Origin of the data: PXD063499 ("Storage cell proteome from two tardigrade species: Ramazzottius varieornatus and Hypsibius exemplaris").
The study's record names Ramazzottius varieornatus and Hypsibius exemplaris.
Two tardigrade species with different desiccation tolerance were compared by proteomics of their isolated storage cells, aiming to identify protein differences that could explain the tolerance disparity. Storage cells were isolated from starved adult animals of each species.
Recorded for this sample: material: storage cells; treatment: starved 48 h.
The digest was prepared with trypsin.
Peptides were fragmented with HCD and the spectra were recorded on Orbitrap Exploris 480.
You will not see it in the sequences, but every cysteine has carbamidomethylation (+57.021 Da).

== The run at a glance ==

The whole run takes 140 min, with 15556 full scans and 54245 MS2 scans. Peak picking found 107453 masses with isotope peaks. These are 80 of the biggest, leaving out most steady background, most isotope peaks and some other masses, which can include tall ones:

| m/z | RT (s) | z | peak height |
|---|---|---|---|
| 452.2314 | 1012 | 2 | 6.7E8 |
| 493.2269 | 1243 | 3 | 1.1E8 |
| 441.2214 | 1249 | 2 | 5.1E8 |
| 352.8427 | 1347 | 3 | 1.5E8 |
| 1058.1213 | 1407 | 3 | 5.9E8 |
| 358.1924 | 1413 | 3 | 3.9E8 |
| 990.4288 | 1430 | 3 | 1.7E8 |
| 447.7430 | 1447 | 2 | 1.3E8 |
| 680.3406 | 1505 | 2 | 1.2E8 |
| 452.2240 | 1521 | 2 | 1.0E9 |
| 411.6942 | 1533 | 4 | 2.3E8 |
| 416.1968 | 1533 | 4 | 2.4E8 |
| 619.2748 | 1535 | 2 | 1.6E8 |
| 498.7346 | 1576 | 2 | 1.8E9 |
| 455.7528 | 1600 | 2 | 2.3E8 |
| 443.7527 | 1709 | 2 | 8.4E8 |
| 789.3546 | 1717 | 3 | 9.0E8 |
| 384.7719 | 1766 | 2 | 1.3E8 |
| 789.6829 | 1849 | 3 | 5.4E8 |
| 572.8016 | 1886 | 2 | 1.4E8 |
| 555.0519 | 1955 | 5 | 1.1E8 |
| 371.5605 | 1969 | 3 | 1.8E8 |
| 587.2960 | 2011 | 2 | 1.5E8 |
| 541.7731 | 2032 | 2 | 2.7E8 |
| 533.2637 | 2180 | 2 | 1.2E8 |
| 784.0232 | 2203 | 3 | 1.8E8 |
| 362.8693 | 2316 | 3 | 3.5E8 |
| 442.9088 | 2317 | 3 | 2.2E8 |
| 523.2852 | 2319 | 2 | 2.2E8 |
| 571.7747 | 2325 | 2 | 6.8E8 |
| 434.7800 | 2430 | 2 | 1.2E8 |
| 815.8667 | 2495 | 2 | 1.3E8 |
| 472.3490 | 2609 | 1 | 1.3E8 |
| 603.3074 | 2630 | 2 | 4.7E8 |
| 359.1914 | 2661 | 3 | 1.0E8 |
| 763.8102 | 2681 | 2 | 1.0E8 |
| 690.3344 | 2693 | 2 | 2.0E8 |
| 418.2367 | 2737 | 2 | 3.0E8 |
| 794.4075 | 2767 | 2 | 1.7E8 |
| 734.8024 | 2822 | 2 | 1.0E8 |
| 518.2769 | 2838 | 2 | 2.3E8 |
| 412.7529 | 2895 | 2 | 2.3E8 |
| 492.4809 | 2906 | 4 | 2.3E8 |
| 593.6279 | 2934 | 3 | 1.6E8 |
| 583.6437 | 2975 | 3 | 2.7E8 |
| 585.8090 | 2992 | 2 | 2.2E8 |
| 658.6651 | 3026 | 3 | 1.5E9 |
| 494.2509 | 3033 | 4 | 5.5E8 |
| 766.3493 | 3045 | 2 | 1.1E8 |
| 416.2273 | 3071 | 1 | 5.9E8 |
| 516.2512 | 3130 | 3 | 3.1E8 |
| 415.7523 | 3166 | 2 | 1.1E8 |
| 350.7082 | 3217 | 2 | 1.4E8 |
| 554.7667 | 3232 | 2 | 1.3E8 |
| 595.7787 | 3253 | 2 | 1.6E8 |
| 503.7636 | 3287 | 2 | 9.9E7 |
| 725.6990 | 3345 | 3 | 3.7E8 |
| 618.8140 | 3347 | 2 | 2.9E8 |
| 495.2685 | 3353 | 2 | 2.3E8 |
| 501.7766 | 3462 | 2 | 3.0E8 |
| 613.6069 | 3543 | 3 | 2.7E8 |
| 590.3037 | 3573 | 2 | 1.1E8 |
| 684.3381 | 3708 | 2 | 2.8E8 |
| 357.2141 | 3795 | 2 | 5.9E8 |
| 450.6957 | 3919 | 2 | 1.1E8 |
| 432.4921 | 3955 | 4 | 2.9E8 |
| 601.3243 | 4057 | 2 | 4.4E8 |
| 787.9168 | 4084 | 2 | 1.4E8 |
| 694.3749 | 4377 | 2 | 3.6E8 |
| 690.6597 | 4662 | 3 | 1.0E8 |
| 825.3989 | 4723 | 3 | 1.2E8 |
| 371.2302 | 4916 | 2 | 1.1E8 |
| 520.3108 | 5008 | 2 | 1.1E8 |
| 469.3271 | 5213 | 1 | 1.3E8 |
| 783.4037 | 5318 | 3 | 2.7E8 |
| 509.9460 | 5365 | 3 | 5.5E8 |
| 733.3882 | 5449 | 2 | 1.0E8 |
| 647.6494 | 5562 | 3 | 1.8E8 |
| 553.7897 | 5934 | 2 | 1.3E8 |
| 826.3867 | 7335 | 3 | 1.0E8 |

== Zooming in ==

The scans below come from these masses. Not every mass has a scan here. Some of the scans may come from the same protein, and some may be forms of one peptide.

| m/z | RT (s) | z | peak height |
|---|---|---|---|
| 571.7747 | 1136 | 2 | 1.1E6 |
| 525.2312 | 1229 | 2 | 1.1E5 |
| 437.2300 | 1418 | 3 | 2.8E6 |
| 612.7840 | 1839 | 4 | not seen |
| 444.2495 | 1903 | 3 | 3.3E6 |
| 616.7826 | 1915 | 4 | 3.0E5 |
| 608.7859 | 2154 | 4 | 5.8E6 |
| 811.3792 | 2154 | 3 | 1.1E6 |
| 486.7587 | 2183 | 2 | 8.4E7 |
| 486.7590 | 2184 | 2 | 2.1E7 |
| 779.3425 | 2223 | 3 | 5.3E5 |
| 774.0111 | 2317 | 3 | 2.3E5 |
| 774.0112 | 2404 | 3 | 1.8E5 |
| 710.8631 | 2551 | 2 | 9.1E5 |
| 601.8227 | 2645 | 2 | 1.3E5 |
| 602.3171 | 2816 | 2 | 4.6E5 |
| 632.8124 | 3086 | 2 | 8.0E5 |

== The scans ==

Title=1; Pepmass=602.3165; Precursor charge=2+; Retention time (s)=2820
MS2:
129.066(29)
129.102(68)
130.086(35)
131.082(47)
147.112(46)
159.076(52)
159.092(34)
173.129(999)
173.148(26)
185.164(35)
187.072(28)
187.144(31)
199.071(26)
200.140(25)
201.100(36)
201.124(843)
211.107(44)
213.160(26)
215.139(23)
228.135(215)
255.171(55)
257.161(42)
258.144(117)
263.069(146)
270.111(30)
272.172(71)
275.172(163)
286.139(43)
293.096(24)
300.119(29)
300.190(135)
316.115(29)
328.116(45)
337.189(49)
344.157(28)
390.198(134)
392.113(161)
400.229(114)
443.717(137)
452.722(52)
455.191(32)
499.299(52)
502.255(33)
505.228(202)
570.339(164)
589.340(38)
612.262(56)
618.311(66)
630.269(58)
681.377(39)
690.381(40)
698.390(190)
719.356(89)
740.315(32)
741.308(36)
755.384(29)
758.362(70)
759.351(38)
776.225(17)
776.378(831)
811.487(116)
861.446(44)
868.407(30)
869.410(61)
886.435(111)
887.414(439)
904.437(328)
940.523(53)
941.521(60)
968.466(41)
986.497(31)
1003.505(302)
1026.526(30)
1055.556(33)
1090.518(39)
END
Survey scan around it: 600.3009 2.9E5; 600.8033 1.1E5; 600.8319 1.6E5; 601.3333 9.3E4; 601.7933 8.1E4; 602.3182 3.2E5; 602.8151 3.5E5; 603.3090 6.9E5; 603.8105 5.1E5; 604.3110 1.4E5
Top hit: SLVQGTIDN[+0.9840]QK, near certain, 99%
From: CAHS8 (RvY_03957-1, A0A1D1UQN2)
Matched peaks:
129.102 y1-H2O
130.086 y1-NH3
131.082 int. GT-CO
147.112 y1
159.076 int. GT
173.129 a2
185.164 int. LV-CO
187.144 int. TI-CO
200.140 int. VQ-CO
201.124 b2
213.160 int. LV
215.139 int. TI
228.135 int. VQ
257.161 y2-H2O
258.144 y2-NH3
275.172 y2
300.190 b3
390.198 y3
443.717 y8-H2O^2
452.722 y8^2
502.255 y9^2
505.228 y4
618.311 y5
719.356 y6
758.362 y7-H2O
759.351 y7-NH3
776.378 y7
886.435 y8-H2O
887.414 y8-NH3
904.437 y8
1003.505 y9

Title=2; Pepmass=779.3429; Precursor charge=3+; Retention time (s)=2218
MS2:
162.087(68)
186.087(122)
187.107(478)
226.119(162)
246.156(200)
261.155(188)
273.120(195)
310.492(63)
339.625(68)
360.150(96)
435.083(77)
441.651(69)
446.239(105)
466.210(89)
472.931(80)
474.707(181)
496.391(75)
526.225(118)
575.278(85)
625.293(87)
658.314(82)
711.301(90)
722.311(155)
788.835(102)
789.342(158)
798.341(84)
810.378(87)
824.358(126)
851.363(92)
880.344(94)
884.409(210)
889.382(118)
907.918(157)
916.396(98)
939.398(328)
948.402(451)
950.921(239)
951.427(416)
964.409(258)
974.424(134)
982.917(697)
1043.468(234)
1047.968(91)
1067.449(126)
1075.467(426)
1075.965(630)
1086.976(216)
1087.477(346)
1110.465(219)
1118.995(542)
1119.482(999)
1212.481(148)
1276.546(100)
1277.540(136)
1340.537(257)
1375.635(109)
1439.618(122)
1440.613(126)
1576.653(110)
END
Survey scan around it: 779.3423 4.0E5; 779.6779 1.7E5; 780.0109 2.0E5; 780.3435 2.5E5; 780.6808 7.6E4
Top hit: VSGQSTEAHVQM[+31.9898]TPEM[+15.9949]EAEAR, very likely, 85%; alternatively something unlisted, long shot, 15%
From: CAHS8 (RvY_03957-1, A0A1D1UQN2)
Matched peaks:
186.087 int. GQ
187.107 b2
226.119 b3-H2O
246.156 y2
273.120 int. SGQ
360.150 int. SGQS
446.239 y4
474.707 y8^2
575.278 y5
658.314 y6-CH4SO
711.301 y12-H2O^2
722.311 y6
788.835 y13^2
789.342 y13^2 iso1
824.358 y14^2
851.363 y7
884.409 y8-CH4SO
939.398 y16^2
948.402 y8
950.921 y17-CH4SO^2
951.427 y17-CH4SO^2 iso1
974.424 y17-NH3^2
982.917 y17^2
1075.467 y19^2
1075.965 y19^2 iso1
1086.976 y20-CH4SO^2
1087.477 y20-CH4SO^2 iso1
1110.465 y20-NH3^2
1118.995 y20^2
1212.481 y10
1276.546 y11-CH4SO
1277.540 y11-CH4SO iso1
1340.537 y11
1439.618 y12
1440.613 y12 iso1
1576.653 y13

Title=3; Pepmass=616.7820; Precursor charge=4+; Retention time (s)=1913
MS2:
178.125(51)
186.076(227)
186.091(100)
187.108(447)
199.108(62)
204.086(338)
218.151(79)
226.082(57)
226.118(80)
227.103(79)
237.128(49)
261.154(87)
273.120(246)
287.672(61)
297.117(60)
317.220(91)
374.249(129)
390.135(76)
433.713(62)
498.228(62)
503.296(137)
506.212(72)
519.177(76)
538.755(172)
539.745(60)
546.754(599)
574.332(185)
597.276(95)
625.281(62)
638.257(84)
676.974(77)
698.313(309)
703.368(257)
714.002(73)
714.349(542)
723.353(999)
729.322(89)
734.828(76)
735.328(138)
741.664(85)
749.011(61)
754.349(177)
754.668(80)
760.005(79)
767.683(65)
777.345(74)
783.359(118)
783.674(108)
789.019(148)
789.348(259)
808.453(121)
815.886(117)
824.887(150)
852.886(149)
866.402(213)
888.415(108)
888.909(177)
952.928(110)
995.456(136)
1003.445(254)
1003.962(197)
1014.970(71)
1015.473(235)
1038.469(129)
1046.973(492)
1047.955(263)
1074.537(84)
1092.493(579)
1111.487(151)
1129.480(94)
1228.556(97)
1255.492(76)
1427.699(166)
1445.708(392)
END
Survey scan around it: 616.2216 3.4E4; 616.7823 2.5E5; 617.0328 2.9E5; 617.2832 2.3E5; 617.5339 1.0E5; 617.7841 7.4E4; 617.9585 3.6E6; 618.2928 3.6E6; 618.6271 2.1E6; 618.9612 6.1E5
Against scan 2, this peptide measures about 128.09 Da heavier. Shared peaks include that scan's b2. Shifted by that mass, divided by the ion's charge: scan 2's y2 to 374.249 (y3 here), y4 to 574.332 (y5 here), y5 to 703.368 (y6 here), y13^2 to 852.886 (y14^2 here), y14^2 to 888.415 (y15^2 here).
Top hit: VSGQSTEAHVQM[+15.9949]TPEM[+31.9898]EAEARK, very likely, 90%
From: CAHS8 (RvY_03957-1, A0A1D1UQN2)
Matched peaks:
187.108 b2
199.108 int. TP
226.118 b3-H2O
227.103 int. PE
273.120 int. SGQ
287.672 y5^2
374.249 y3
390.135 int. PEM[+31.9898]
433.713 y7^2
498.228 y8^2
503.296 y4
519.177 int. PEM[+31.9898]E
546.754 y9^2
574.332 y5
597.276 y10^2
698.313 y18^3
703.368 y6
734.828 y12^2
735.328 b14^2
760.005 y20^3
789.019 y21^3
789.348 y21^3 iso1
852.886 y14^2
866.402 y7
888.415 y15^2
888.909 y15^2 iso1
952.928 y16^2
995.456 y8
1003.445 y17^2
1014.970 y18-CH4SO^2
1038.469 y18-NH3^2
1046.973 y18^2
1092.493 y9

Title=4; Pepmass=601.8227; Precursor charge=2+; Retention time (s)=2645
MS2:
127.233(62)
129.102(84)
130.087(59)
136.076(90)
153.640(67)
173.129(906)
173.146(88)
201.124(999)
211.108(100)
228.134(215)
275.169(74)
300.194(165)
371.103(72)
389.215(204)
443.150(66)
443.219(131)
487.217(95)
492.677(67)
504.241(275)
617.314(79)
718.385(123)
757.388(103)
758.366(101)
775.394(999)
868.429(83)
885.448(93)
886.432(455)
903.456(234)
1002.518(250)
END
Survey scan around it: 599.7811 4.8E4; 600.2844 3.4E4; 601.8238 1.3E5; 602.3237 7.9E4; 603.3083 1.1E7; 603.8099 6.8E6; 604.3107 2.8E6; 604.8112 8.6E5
Against scan 1, this peptide measures about 0.99 Da lighter. Recurring here: that scan's b2, b3 and y2. Shifted by that mass: scan 1's y3 to 389.215, y4 to 504.241, y5 to 617.314, y6 to 718.385, y7 to 775.394.
Top hit: SLVQGTIDNQK, near certain, 99%
From: CAHS8 (RvY_03957-1, A0A1D1UQN2)
Matched peaks:
129.102 y1-H2O
130.087 y1-NH3
173.129 a2
201.124 b2
228.134 int. VQ
275.169 y2
300.194 b3
389.215 y3
443.219 y8-H2O^2
487.217 y4-NH3
504.241 y4
617.314 y5
718.385 y6
757.388 y7-H2O
758.366 y7-NH3
775.394 y7
885.448 y8-H2O
886.432 y8-NH3
903.456 y8
1002.518 y9

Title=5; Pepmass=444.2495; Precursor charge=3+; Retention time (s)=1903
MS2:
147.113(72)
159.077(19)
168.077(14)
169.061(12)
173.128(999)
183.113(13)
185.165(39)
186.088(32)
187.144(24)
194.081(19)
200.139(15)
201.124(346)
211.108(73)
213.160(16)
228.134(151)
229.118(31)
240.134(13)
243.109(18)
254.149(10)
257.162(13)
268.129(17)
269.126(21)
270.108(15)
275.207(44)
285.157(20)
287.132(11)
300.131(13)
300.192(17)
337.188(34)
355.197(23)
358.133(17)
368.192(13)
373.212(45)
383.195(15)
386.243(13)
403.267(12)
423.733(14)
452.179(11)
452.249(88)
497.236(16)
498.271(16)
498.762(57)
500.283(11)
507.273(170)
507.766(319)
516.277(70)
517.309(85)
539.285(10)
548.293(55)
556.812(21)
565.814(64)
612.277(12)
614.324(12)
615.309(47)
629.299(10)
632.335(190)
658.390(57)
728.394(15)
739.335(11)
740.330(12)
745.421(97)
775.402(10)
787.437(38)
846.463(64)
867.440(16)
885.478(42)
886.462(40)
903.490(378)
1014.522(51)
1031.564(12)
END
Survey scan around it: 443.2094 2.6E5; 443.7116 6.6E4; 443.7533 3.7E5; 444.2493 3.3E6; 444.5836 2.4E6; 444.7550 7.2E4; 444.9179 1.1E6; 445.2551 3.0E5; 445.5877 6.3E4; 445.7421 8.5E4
Relative to scan 4, this peptide measures about 128.10 Da heavier. Recurring here: that scan's b2 and b3. Moved by the same mass: that scan's y2 to 403.267 (y3 here), y3 to 517.309 (y4 here), y4 to 632.335 (y5 here), y5 to 745.421 (y6 here), y6 to 846.463 (y7 here).
Top hit: SLVQGTIDNQKK, near certain, 99%
From: CAHS8 (RvY_03957-1, A0A1D1UQN2)
Matched peaks:
147.113 y1
159.077 int. GT
173.128 a2
183.113 b2-H2O
185.165 int. LV-CO
186.088 int. QG
200.139 int. VQ-CO
201.124 b2
213.160 int. LV
228.134 int. VQ
229.118 int. ID
243.109 int. NQ
257.162 int. QK
269.126 int. QGT-H2O
275.207 y2
285.157 int. VQG
287.132 int. QGT
300.192 b3
358.133 int. DNQ
373.212 y6^2
386.243 y3-NH3
403.267 y3
423.733 y7^2
452.249 y8^2
500.283 y4-NH3
507.273 y9-H2O^2
507.766 y9-NH3^2
516.277 y9^2
517.309 y4
556.812 y10-H2O^2
565.814 y10^2
614.324 y5-H2O
615.309 y5-NH3
632.335 y5
728.394 y6-NH3
745.421 y6
846.463 y7
885.478 y8-H2O
886.462 y8-NH3
903.490 y8
1014.522 y9-NH3

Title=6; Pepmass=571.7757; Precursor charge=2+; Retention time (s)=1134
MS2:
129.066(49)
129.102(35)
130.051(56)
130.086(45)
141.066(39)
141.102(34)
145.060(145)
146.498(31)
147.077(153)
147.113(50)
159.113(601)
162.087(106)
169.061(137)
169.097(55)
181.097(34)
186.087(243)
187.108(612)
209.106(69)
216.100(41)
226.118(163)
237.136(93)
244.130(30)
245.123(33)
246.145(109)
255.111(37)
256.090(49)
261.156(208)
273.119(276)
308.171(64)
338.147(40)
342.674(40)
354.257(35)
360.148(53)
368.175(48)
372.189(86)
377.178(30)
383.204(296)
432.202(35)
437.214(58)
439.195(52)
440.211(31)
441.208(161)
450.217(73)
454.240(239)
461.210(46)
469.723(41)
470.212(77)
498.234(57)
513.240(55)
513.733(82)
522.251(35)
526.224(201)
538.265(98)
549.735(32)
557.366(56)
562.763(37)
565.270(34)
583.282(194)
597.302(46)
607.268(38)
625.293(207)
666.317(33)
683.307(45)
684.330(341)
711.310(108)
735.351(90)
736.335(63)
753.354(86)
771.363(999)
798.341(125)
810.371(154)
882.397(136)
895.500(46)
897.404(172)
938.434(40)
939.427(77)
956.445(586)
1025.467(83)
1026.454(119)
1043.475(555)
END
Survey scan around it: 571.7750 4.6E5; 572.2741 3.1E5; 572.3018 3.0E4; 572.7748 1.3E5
Top hit: VSGQSTEAHVQ, near certain, 99%
From: CAHS8 (RvY_03957-1, A0A1D1UQN2)
Matched peaks:
129.066 y1-H2O
130.051 y1-NH3
145.060 int. SG
147.077 y1
159.113 a2
169.097 b2-H2O
186.087 int. GQ
187.108 b2
209.106 int. AH
216.100 int. QS
226.118 b3-H2O
237.136 int. HV
244.130 b3
246.145 y2
255.111 int. SGQ-H2O
273.119 int. SGQ
308.171 int. AHV
338.147 int. EAH
342.674 y6^2
360.148 int. SGQS
372.189 b4
377.178 y7-H2O^2
383.204 y3
437.214 y4-NH3
439.195 int. TEAH
441.208 b5-H2O
450.217 y8^2
454.240 y4
469.723 y9-H2O^2
470.212 y9-NH3^2
513.240 y10-H2O^2
513.733 y10-NH3^2
562.763 precursor-H2O^2
565.270 y5-H2O
583.282 y5
666.317 y6-H2O
684.330 y6
753.354 y7-H2O
771.363 y7
882.397 y8-NH3
897.404 b9
938.434 y9-H2O
939.427 y9-NH3
956.445 y9
1025.467 y10-H2O
1026.454 y10-NH3
1043.475 y10

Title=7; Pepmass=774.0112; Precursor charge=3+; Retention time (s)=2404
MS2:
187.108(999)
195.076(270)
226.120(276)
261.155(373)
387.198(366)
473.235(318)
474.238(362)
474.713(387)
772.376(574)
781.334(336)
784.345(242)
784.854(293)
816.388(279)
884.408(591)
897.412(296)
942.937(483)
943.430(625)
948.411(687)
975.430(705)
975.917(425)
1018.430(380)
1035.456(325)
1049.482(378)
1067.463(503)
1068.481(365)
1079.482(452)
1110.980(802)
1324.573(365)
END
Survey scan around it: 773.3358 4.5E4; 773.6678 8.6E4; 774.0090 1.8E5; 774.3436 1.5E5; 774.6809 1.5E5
Top hit: VSGQSTEAHVQM[+15.9949]TPEM[+15.9949]EAEAR, toss-up, 40%; alternatively something unlisted, toss-up, 60%
From: CAHS8 (RvY_03957-1, A0A1D1UQN2), if the peptide is right
Matched peaks:
187.108 b2
226.120 b3-H2O
474.713 y8^2
884.408 y8-CH4SO
897.412 b9
948.411 y8
1067.463 y19^2
1110.980 y20^2
1324.573 y11

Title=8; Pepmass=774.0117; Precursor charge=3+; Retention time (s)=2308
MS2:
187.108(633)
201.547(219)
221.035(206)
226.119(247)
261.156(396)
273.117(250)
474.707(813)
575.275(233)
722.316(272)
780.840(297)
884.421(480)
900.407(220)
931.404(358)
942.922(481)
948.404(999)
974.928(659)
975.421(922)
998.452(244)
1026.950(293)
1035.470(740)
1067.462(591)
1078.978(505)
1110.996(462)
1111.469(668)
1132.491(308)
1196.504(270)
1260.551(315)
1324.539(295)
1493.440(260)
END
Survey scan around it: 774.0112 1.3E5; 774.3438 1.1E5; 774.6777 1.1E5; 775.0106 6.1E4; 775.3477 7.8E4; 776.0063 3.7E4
Relative to scan 2, the neutral mass is about 15.99 Da lighter. Recurring here: scan 2's b2, y5, y6, y8 and y8^2. Moved by the same mass, divided by the ion's charge: scan 2's y10 to 1196.504, y11 to 1324.539, y13^2 to 780.840, y16^2 to 931.404, y17^2 to 974.928.
Top hit: VSGQSTEAHVQM[+15.9949]TPEM[+15.9949]EAEAR, near certain, 99%
From: CAHS8 (RvY_03957-1, A0A1D1UQN2)
Matched peaks:
187.108 b2
226.119 b3-H2O
273.117 int. SGQ
474.707 y8^2
575.275 y5
722.316 y6
780.840 y13^2
931.404 y16^2
942.922 y17-CH4SO^2
948.404 y8
974.928 y17^2
975.421 y17^2 iso1
1067.462 y19^2
1078.978 y20-CH4SO^2
1110.996 y20^2
1132.491 y10-CH4SO
1196.504 y10
1260.551 y11-CH4SO
1324.539 y11

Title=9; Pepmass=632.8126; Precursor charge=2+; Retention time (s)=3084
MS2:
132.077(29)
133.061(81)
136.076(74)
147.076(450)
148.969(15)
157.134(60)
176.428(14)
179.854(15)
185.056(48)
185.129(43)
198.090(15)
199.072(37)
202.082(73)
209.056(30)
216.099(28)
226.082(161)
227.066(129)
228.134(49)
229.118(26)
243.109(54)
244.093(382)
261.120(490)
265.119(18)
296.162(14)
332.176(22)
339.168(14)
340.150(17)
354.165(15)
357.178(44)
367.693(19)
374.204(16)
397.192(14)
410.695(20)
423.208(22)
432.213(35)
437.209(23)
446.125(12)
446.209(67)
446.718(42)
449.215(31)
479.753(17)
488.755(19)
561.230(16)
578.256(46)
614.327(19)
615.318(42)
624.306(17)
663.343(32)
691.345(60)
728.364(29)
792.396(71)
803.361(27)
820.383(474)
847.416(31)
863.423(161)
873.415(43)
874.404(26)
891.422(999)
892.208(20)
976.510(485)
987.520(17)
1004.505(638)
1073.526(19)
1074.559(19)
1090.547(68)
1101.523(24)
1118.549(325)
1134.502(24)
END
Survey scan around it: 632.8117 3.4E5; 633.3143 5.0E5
Top hit: YERELEAINQ, near certain, 99%
From: CAHS8 (RvY_03957-1, A0A1D1UQN2)
Matched peaks:
136.076 immonium Y
147.076 y1
157.134 int. AI-CO
185.129 int. AI
228.134 int. IN
243.109 y2-H2O
244.093 y2-NH3
261.120 y2
265.119 a2
357.178 y3-NH3
374.204 y3
410.695 b6^2
437.209 b7-H2O^2
449.215 b3
561.230 b4-NH3
578.256 b4
663.343 a5
691.345 b5
803.361 b6-NH3
820.383 b6
863.423 a7
873.415 b7-H2O
891.422 b7
976.510 a8
1004.505 b8
1090.547 a9
1101.523 b9-NH3
1118.549 b9

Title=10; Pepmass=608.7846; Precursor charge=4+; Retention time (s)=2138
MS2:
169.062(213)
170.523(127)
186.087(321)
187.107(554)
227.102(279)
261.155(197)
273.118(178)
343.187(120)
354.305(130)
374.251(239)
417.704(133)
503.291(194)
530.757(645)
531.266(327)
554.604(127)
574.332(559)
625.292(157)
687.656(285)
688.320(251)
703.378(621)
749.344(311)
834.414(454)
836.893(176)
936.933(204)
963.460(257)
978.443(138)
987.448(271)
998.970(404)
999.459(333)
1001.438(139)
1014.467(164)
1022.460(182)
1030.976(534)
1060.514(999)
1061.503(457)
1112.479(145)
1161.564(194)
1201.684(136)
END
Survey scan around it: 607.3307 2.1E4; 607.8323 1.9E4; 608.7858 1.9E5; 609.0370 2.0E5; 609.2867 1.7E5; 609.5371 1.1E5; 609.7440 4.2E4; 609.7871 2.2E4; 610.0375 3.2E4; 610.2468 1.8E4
Relative to scan 3, the neutral mass is about 31.99 Da lighter. Recurring here: scan 3's b2, y3, y4, y5 and y6. Moved by the same mass, divided by the ion's charge: scan 3's y7 to 834.414, y8 to 963.460, y9 to 1060.514, y9^2 to 530.757, y14^2 to 836.893.
Top hit: VSGQSTEAHVQM[+15.9949]TPEMEAEARK, near certain, 99%
From: CAHS8 (RvY_03957-1, A0A1D1UQN2)
Matched peaks:
186.087 int. GQ
187.107 b2
227.102 int. PE
273.118 int. SGQ
343.187 y6-H2O^2
374.251 y3
417.704 y7^2
503.291 y4
530.757 y9^2
574.332 y5
687.656 y18^3
703.378 y6
749.344 y20^3
834.414 y7
836.893 y14^2
936.933 y16^2
963.460 y8
978.443 y17-H2O^2
987.448 y17^2
998.970 y18-CH4SO^2
1022.460 y18-NH3^2
1030.976 y18^2
1060.514 y9
1161.564 y10

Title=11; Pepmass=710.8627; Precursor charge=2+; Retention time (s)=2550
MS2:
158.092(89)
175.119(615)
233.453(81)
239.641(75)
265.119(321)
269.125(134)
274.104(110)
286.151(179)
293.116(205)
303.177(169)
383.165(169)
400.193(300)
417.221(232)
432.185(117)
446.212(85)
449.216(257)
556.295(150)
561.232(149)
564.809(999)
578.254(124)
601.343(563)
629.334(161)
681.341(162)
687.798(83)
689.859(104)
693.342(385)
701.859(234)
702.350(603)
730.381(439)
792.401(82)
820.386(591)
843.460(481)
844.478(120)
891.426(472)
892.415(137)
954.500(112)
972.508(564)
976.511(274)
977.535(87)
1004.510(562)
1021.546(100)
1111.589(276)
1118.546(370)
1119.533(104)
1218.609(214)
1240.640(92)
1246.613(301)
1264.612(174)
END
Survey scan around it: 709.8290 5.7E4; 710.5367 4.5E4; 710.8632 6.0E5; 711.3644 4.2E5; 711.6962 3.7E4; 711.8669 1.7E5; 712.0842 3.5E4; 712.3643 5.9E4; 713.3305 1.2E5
Relative to scan 9, this peptide measures about 156.10 Da heavier. The peaks in common include that scan's b3, b4, b6, b7, b8 and b9. Shifted by that mass: scan 9's y1 to 303.177 (y2 here), y2 to 417.221 (y3 here).
Top hit: YERELEAINQR, near certain, 99%
From: CAHS8 (RvY_03957-1, A0A1D1UQN2)
Matched peaks:
158.092 y1-NH3
175.119 y1
265.119 a2
286.151 y2-NH3
293.116 b2
303.177 y2
400.193 y3-NH3
417.221 y3
432.185 b3-NH3
446.212 b7^2
449.216 b3
556.295 y9-NH3^2
561.232 b4-NH3
564.809 y9^2
578.254 b4
601.343 y5
629.334 y10^2
701.859 precursor-H2O^2
702.350 precursor-NH3^2
730.381 y6
820.386 b6
843.460 y7
891.426 b7
954.500 y8-H2O
972.508 y8
976.511 a8
1004.510 b8
1111.589 y9-NH3
1118.546 b9
1218.609 a10
1240.640 y10-NH3
1246.613 b10

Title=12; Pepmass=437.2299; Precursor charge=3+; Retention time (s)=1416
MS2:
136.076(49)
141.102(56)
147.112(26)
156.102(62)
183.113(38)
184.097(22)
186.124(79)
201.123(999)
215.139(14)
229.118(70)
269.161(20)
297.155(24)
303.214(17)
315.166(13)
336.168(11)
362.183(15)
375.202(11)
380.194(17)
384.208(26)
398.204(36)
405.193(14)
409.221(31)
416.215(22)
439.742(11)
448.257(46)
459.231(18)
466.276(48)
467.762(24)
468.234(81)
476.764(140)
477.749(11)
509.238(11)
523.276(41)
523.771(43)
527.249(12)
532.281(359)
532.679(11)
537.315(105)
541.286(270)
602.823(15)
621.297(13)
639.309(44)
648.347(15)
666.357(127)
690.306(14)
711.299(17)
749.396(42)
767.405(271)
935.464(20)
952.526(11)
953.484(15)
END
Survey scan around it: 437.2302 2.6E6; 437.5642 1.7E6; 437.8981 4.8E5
Top hit: DIEGKTEAYRK, near certain, 99%
From: CAHS8 (RvY_03957-1, A0A1D1UQN2)
Matched peaks:
136.076 immonium Y
147.112 y1
186.124 int. GK
201.123 a2
229.118 b2
269.161 y4^2
297.155 int. EGK-H2O
303.214 y2
315.166 int. EGK
375.202 y6-H2O^2
384.208 y6^2
416.215 int. EGKT
439.742 y7-NH3^2
448.257 y7^2
466.276 y3
467.762 y8-H2O^2
476.764 y8^2
532.281 y9-H2O^2
537.315 y4
541.286 y9^2
648.347 y5-H2O
666.357 y5
749.396 y6-H2O
767.405 y6
952.526 y8

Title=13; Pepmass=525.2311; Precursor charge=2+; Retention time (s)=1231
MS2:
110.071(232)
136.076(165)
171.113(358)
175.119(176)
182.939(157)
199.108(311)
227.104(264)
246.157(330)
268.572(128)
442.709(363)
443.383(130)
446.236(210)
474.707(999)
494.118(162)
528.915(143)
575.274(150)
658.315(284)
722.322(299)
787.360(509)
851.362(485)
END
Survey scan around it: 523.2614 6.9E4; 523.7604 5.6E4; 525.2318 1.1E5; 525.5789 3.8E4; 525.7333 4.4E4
Compared with scan 8, this peptide measures about 1270.57 Da lighter. Shared peaks include scan 8's y5, y6 and y8^2.
Top hit: TPEM[+15.9949]EAEAR, near certain, 99%
From: CAHS8 (RvY_03957-1, A0A1D1UQN2)
Matched peaks:
171.113 a2
175.119 y1
199.108 b2
227.104 int. PE
246.157 y2
442.709 y8-CH4SO^2
446.236 y4
474.707 y8^2
575.274 y5
658.315 y6-CH4SO
722.322 y6
787.360 y7-CH4SO
851.362 y7

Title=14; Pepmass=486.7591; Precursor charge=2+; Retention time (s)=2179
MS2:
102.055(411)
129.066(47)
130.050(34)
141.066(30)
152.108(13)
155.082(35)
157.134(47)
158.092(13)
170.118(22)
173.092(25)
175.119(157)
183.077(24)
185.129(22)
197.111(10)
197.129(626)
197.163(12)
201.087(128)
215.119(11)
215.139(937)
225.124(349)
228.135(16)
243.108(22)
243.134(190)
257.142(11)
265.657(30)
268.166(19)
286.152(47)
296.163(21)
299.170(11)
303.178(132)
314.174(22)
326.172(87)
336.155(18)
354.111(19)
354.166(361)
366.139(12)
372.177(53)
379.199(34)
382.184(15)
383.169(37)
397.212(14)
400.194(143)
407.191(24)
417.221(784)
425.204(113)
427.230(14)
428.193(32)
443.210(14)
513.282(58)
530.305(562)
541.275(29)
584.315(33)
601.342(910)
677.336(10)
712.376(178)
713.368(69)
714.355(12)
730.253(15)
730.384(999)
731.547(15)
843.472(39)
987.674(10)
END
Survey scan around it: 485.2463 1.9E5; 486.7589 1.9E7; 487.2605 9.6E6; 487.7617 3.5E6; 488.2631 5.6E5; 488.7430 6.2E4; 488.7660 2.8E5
Compared with scan 11, the neutral mass is about 448.21 Da lighter. Recurring here: scan 11's y1, y2, y3, y5, y6 and y7. Shifted by that mass: scan 11's b6 to 372.177 (b3 here), b7 to 443.210 (b4 here).
Top hit: ELEAINQR, near certain, 99%
From: CAHS8 (RvY_03957-1, A0A1D1UQN2)
Matched peaks:
102.055 a1
157.134 int. AI-CO
158.092 y1-NH3
173.092 int. EA-CO
175.119 y1
183.077 int. EA-H2O
185.129 int. AI
201.087 int. EA
215.139 a2
225.124 b2-H2O
228.135 int. IN
243.108 int. NQ
243.134 b2
257.142 y4-NH3^2
265.657 y4^2
286.152 y2-NH3
296.163 int. LEA-H2O
299.170 int. AIN
303.178 y2
314.174 int. LEA
354.166 b3-H2O
372.177 b3
400.194 y3-NH3
417.221 y3
425.204 b4-H2O
427.230 int. AINQ
443.210 b4
513.282 y4-NH3
530.305 y4
584.315 y5-NH3
601.342 y5
712.376 y6-H2O
730.384 y6
843.472 y7

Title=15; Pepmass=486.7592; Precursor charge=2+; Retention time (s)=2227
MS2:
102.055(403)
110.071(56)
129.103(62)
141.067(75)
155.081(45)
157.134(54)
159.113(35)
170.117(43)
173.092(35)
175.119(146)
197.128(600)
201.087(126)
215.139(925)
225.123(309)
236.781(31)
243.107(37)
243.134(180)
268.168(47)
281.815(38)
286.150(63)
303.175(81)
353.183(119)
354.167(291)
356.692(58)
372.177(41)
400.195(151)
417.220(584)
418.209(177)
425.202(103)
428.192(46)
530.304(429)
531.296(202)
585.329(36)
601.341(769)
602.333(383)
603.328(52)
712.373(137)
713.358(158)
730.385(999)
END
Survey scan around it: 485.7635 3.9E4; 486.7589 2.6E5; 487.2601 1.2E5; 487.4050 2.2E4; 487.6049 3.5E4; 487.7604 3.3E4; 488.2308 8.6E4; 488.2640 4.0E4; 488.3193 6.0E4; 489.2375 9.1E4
The same precursor as scan 14. Shared peaks include scan 14's b2, b3, y1, y2, y3, y4, y5 and y6.
Top hit: ELEAINQR, near certain, 99%
From: CAHS8 (RvY_03957-1, A0A1D1UQN2)
Matched peaks:
102.055 a1
173.092 int. EA-CO
175.119 y1
201.087 int. EA
215.139 a2
225.123 b2-H2O
243.107 int. NQ
243.134 b2
286.150 y2-NH3
303.175 y2
354.167 b3-H2O
356.692 y6-H2O^2
372.177 b3
400.195 y3-NH3
417.220 y3
425.202 b4-H2O
530.304 y4
601.341 y5
712.373 y6-H2O
713.358 y6-NH3
730.385 y6

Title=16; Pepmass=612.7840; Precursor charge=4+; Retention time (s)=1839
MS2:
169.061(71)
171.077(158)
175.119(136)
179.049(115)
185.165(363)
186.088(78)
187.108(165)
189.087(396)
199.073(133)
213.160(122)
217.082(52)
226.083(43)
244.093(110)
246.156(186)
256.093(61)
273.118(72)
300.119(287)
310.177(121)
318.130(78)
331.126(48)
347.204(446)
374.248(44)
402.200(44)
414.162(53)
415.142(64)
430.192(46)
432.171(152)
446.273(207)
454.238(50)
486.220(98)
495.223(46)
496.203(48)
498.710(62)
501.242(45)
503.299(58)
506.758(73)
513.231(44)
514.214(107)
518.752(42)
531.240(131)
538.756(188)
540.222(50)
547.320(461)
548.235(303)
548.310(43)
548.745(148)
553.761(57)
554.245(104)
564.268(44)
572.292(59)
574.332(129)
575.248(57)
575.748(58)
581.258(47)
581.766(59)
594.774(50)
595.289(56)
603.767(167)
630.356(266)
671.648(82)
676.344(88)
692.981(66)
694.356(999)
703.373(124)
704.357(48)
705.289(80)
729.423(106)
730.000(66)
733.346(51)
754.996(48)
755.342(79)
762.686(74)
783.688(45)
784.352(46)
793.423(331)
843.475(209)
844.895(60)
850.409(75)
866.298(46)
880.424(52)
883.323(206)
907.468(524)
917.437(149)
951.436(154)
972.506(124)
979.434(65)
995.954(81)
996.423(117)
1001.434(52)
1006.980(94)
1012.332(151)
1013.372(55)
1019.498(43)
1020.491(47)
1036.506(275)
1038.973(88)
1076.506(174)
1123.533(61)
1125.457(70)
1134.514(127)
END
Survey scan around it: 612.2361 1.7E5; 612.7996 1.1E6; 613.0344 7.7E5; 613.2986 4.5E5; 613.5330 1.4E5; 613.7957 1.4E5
Against scan 10, the neutral mass is about 16.00 Da heavier. Recurring here: scan 10's b2, y3, y4, y5 and y6. Moved by the same mass, divided by the ion's charge: that scan's y7 to 850.409, y9 to 1076.506, y9^2 to 538.756, y14^2 to 844.895, y18^2 to 1038.973.
Top hit: VSGQSTEAHVQM[+15.9949]TPEM[+15.9949]EAEARK, very likely, 90%
From: CAHS8 (RvY_03957-1, A0A1D1UQN2)
Matched peaks:
187.108 b2
374.248 y3
503.299 y4
506.758 y9-CH4SO^2
538.756 y9^2
553.761 b11-H2O^2
574.332 y5
692.981 y18^3
703.373 y6
783.688 y21^3
844.895 y14^2
850.409 y7
1038.973 y18^2
1076.506 y9
Probably mixed in: TSENVM[+15.9949]TVTAR/2 at m/z 612.80, with y1 175.119, b2 189.087, y2 246.156, b3 318.130, y3 347.204, b4 432.171, y4 446.273, b5 531.240, y5 547.320, y6 694.356, y7 793.423, y8 907.468, y9 1036.506

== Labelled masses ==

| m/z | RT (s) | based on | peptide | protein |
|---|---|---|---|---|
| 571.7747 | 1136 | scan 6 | VSGQSTEAHVQ | CAHS8 (A0A1D1UQN2) |
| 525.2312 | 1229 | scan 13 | TPEM[+15.9949]EAEAR | CAHS8 (A0A1D1UQN2) |
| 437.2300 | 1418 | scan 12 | DIEGKTEAYRK | CAHS8 (A0A1D1UQN2) |
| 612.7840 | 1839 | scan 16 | VSGQSTEAHVQM[+15.9949]TPEM[+15.9949]EAEARK | CAHS8 (A0A1D1UQN2) |
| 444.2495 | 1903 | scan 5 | SLVQGTIDNQKK | CAHS8 (A0A1D1UQN2) |
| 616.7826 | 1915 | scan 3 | VSGQSTEAHVQM[+15.9949]TPEM[+31.9898]EAEARK | CAHS8 (A0A1D1UQN2) |
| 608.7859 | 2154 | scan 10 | VSGQSTEAHVQM[+15.9949]TPEMEAEARK | CAHS8 (A0A1D1UQN2) |
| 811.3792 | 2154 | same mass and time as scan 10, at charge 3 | VSGQSTEAHVQM[+15.9949]TPEMEAEARK | CAHS8 (A0A1D1UQN2) |
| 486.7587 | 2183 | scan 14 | ELEAINQR | CAHS8 (A0A1D1UQN2) |
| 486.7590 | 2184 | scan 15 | ELEAINQR | CAHS8 (A0A1D1UQN2) |
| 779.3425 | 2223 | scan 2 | VSGQSTEAHVQM[+31.9898]TPEM[+15.9949]EAEAR | CAHS8 (A0A1D1UQN2) |
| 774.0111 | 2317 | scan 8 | VSGQSTEAHVQM[+15.9949]TPEM[+15.9949]EAEAR | CAHS8 (A0A1D1UQN2) |
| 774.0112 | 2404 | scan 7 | VSGQSTEAHVQM[+15.9949]TPEM[+15.9949]EAEAR (only a guess) | CAHS8 (A0A1D1UQN2), if the peptide is right |
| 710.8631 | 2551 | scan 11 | YERELEAINQR | CAHS8 (A0A1D1UQN2) |
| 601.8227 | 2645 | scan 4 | SLVQGTIDNQK | CAHS8 (A0A1D1UQN2) |
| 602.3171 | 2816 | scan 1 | SLVQGTIDN[+0.9840]QK | CAHS8 (A0A1D1UQN2) |
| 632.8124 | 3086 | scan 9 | YERELEAINQ | CAHS8 (A0A1D1UQN2) |

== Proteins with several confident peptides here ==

- Scans 1, 2, 3, 4, 5, 6, 8, 9, 10, 11, 12, 13, 14, 15 and 16: 10 peptides of CAHS8 (RvY_03957-1, A0A1D1UQN2). These scans cover residues 73-94, 99-109, 113-123 and 149-160 of its 222 residues. Scan 7 may belong here too.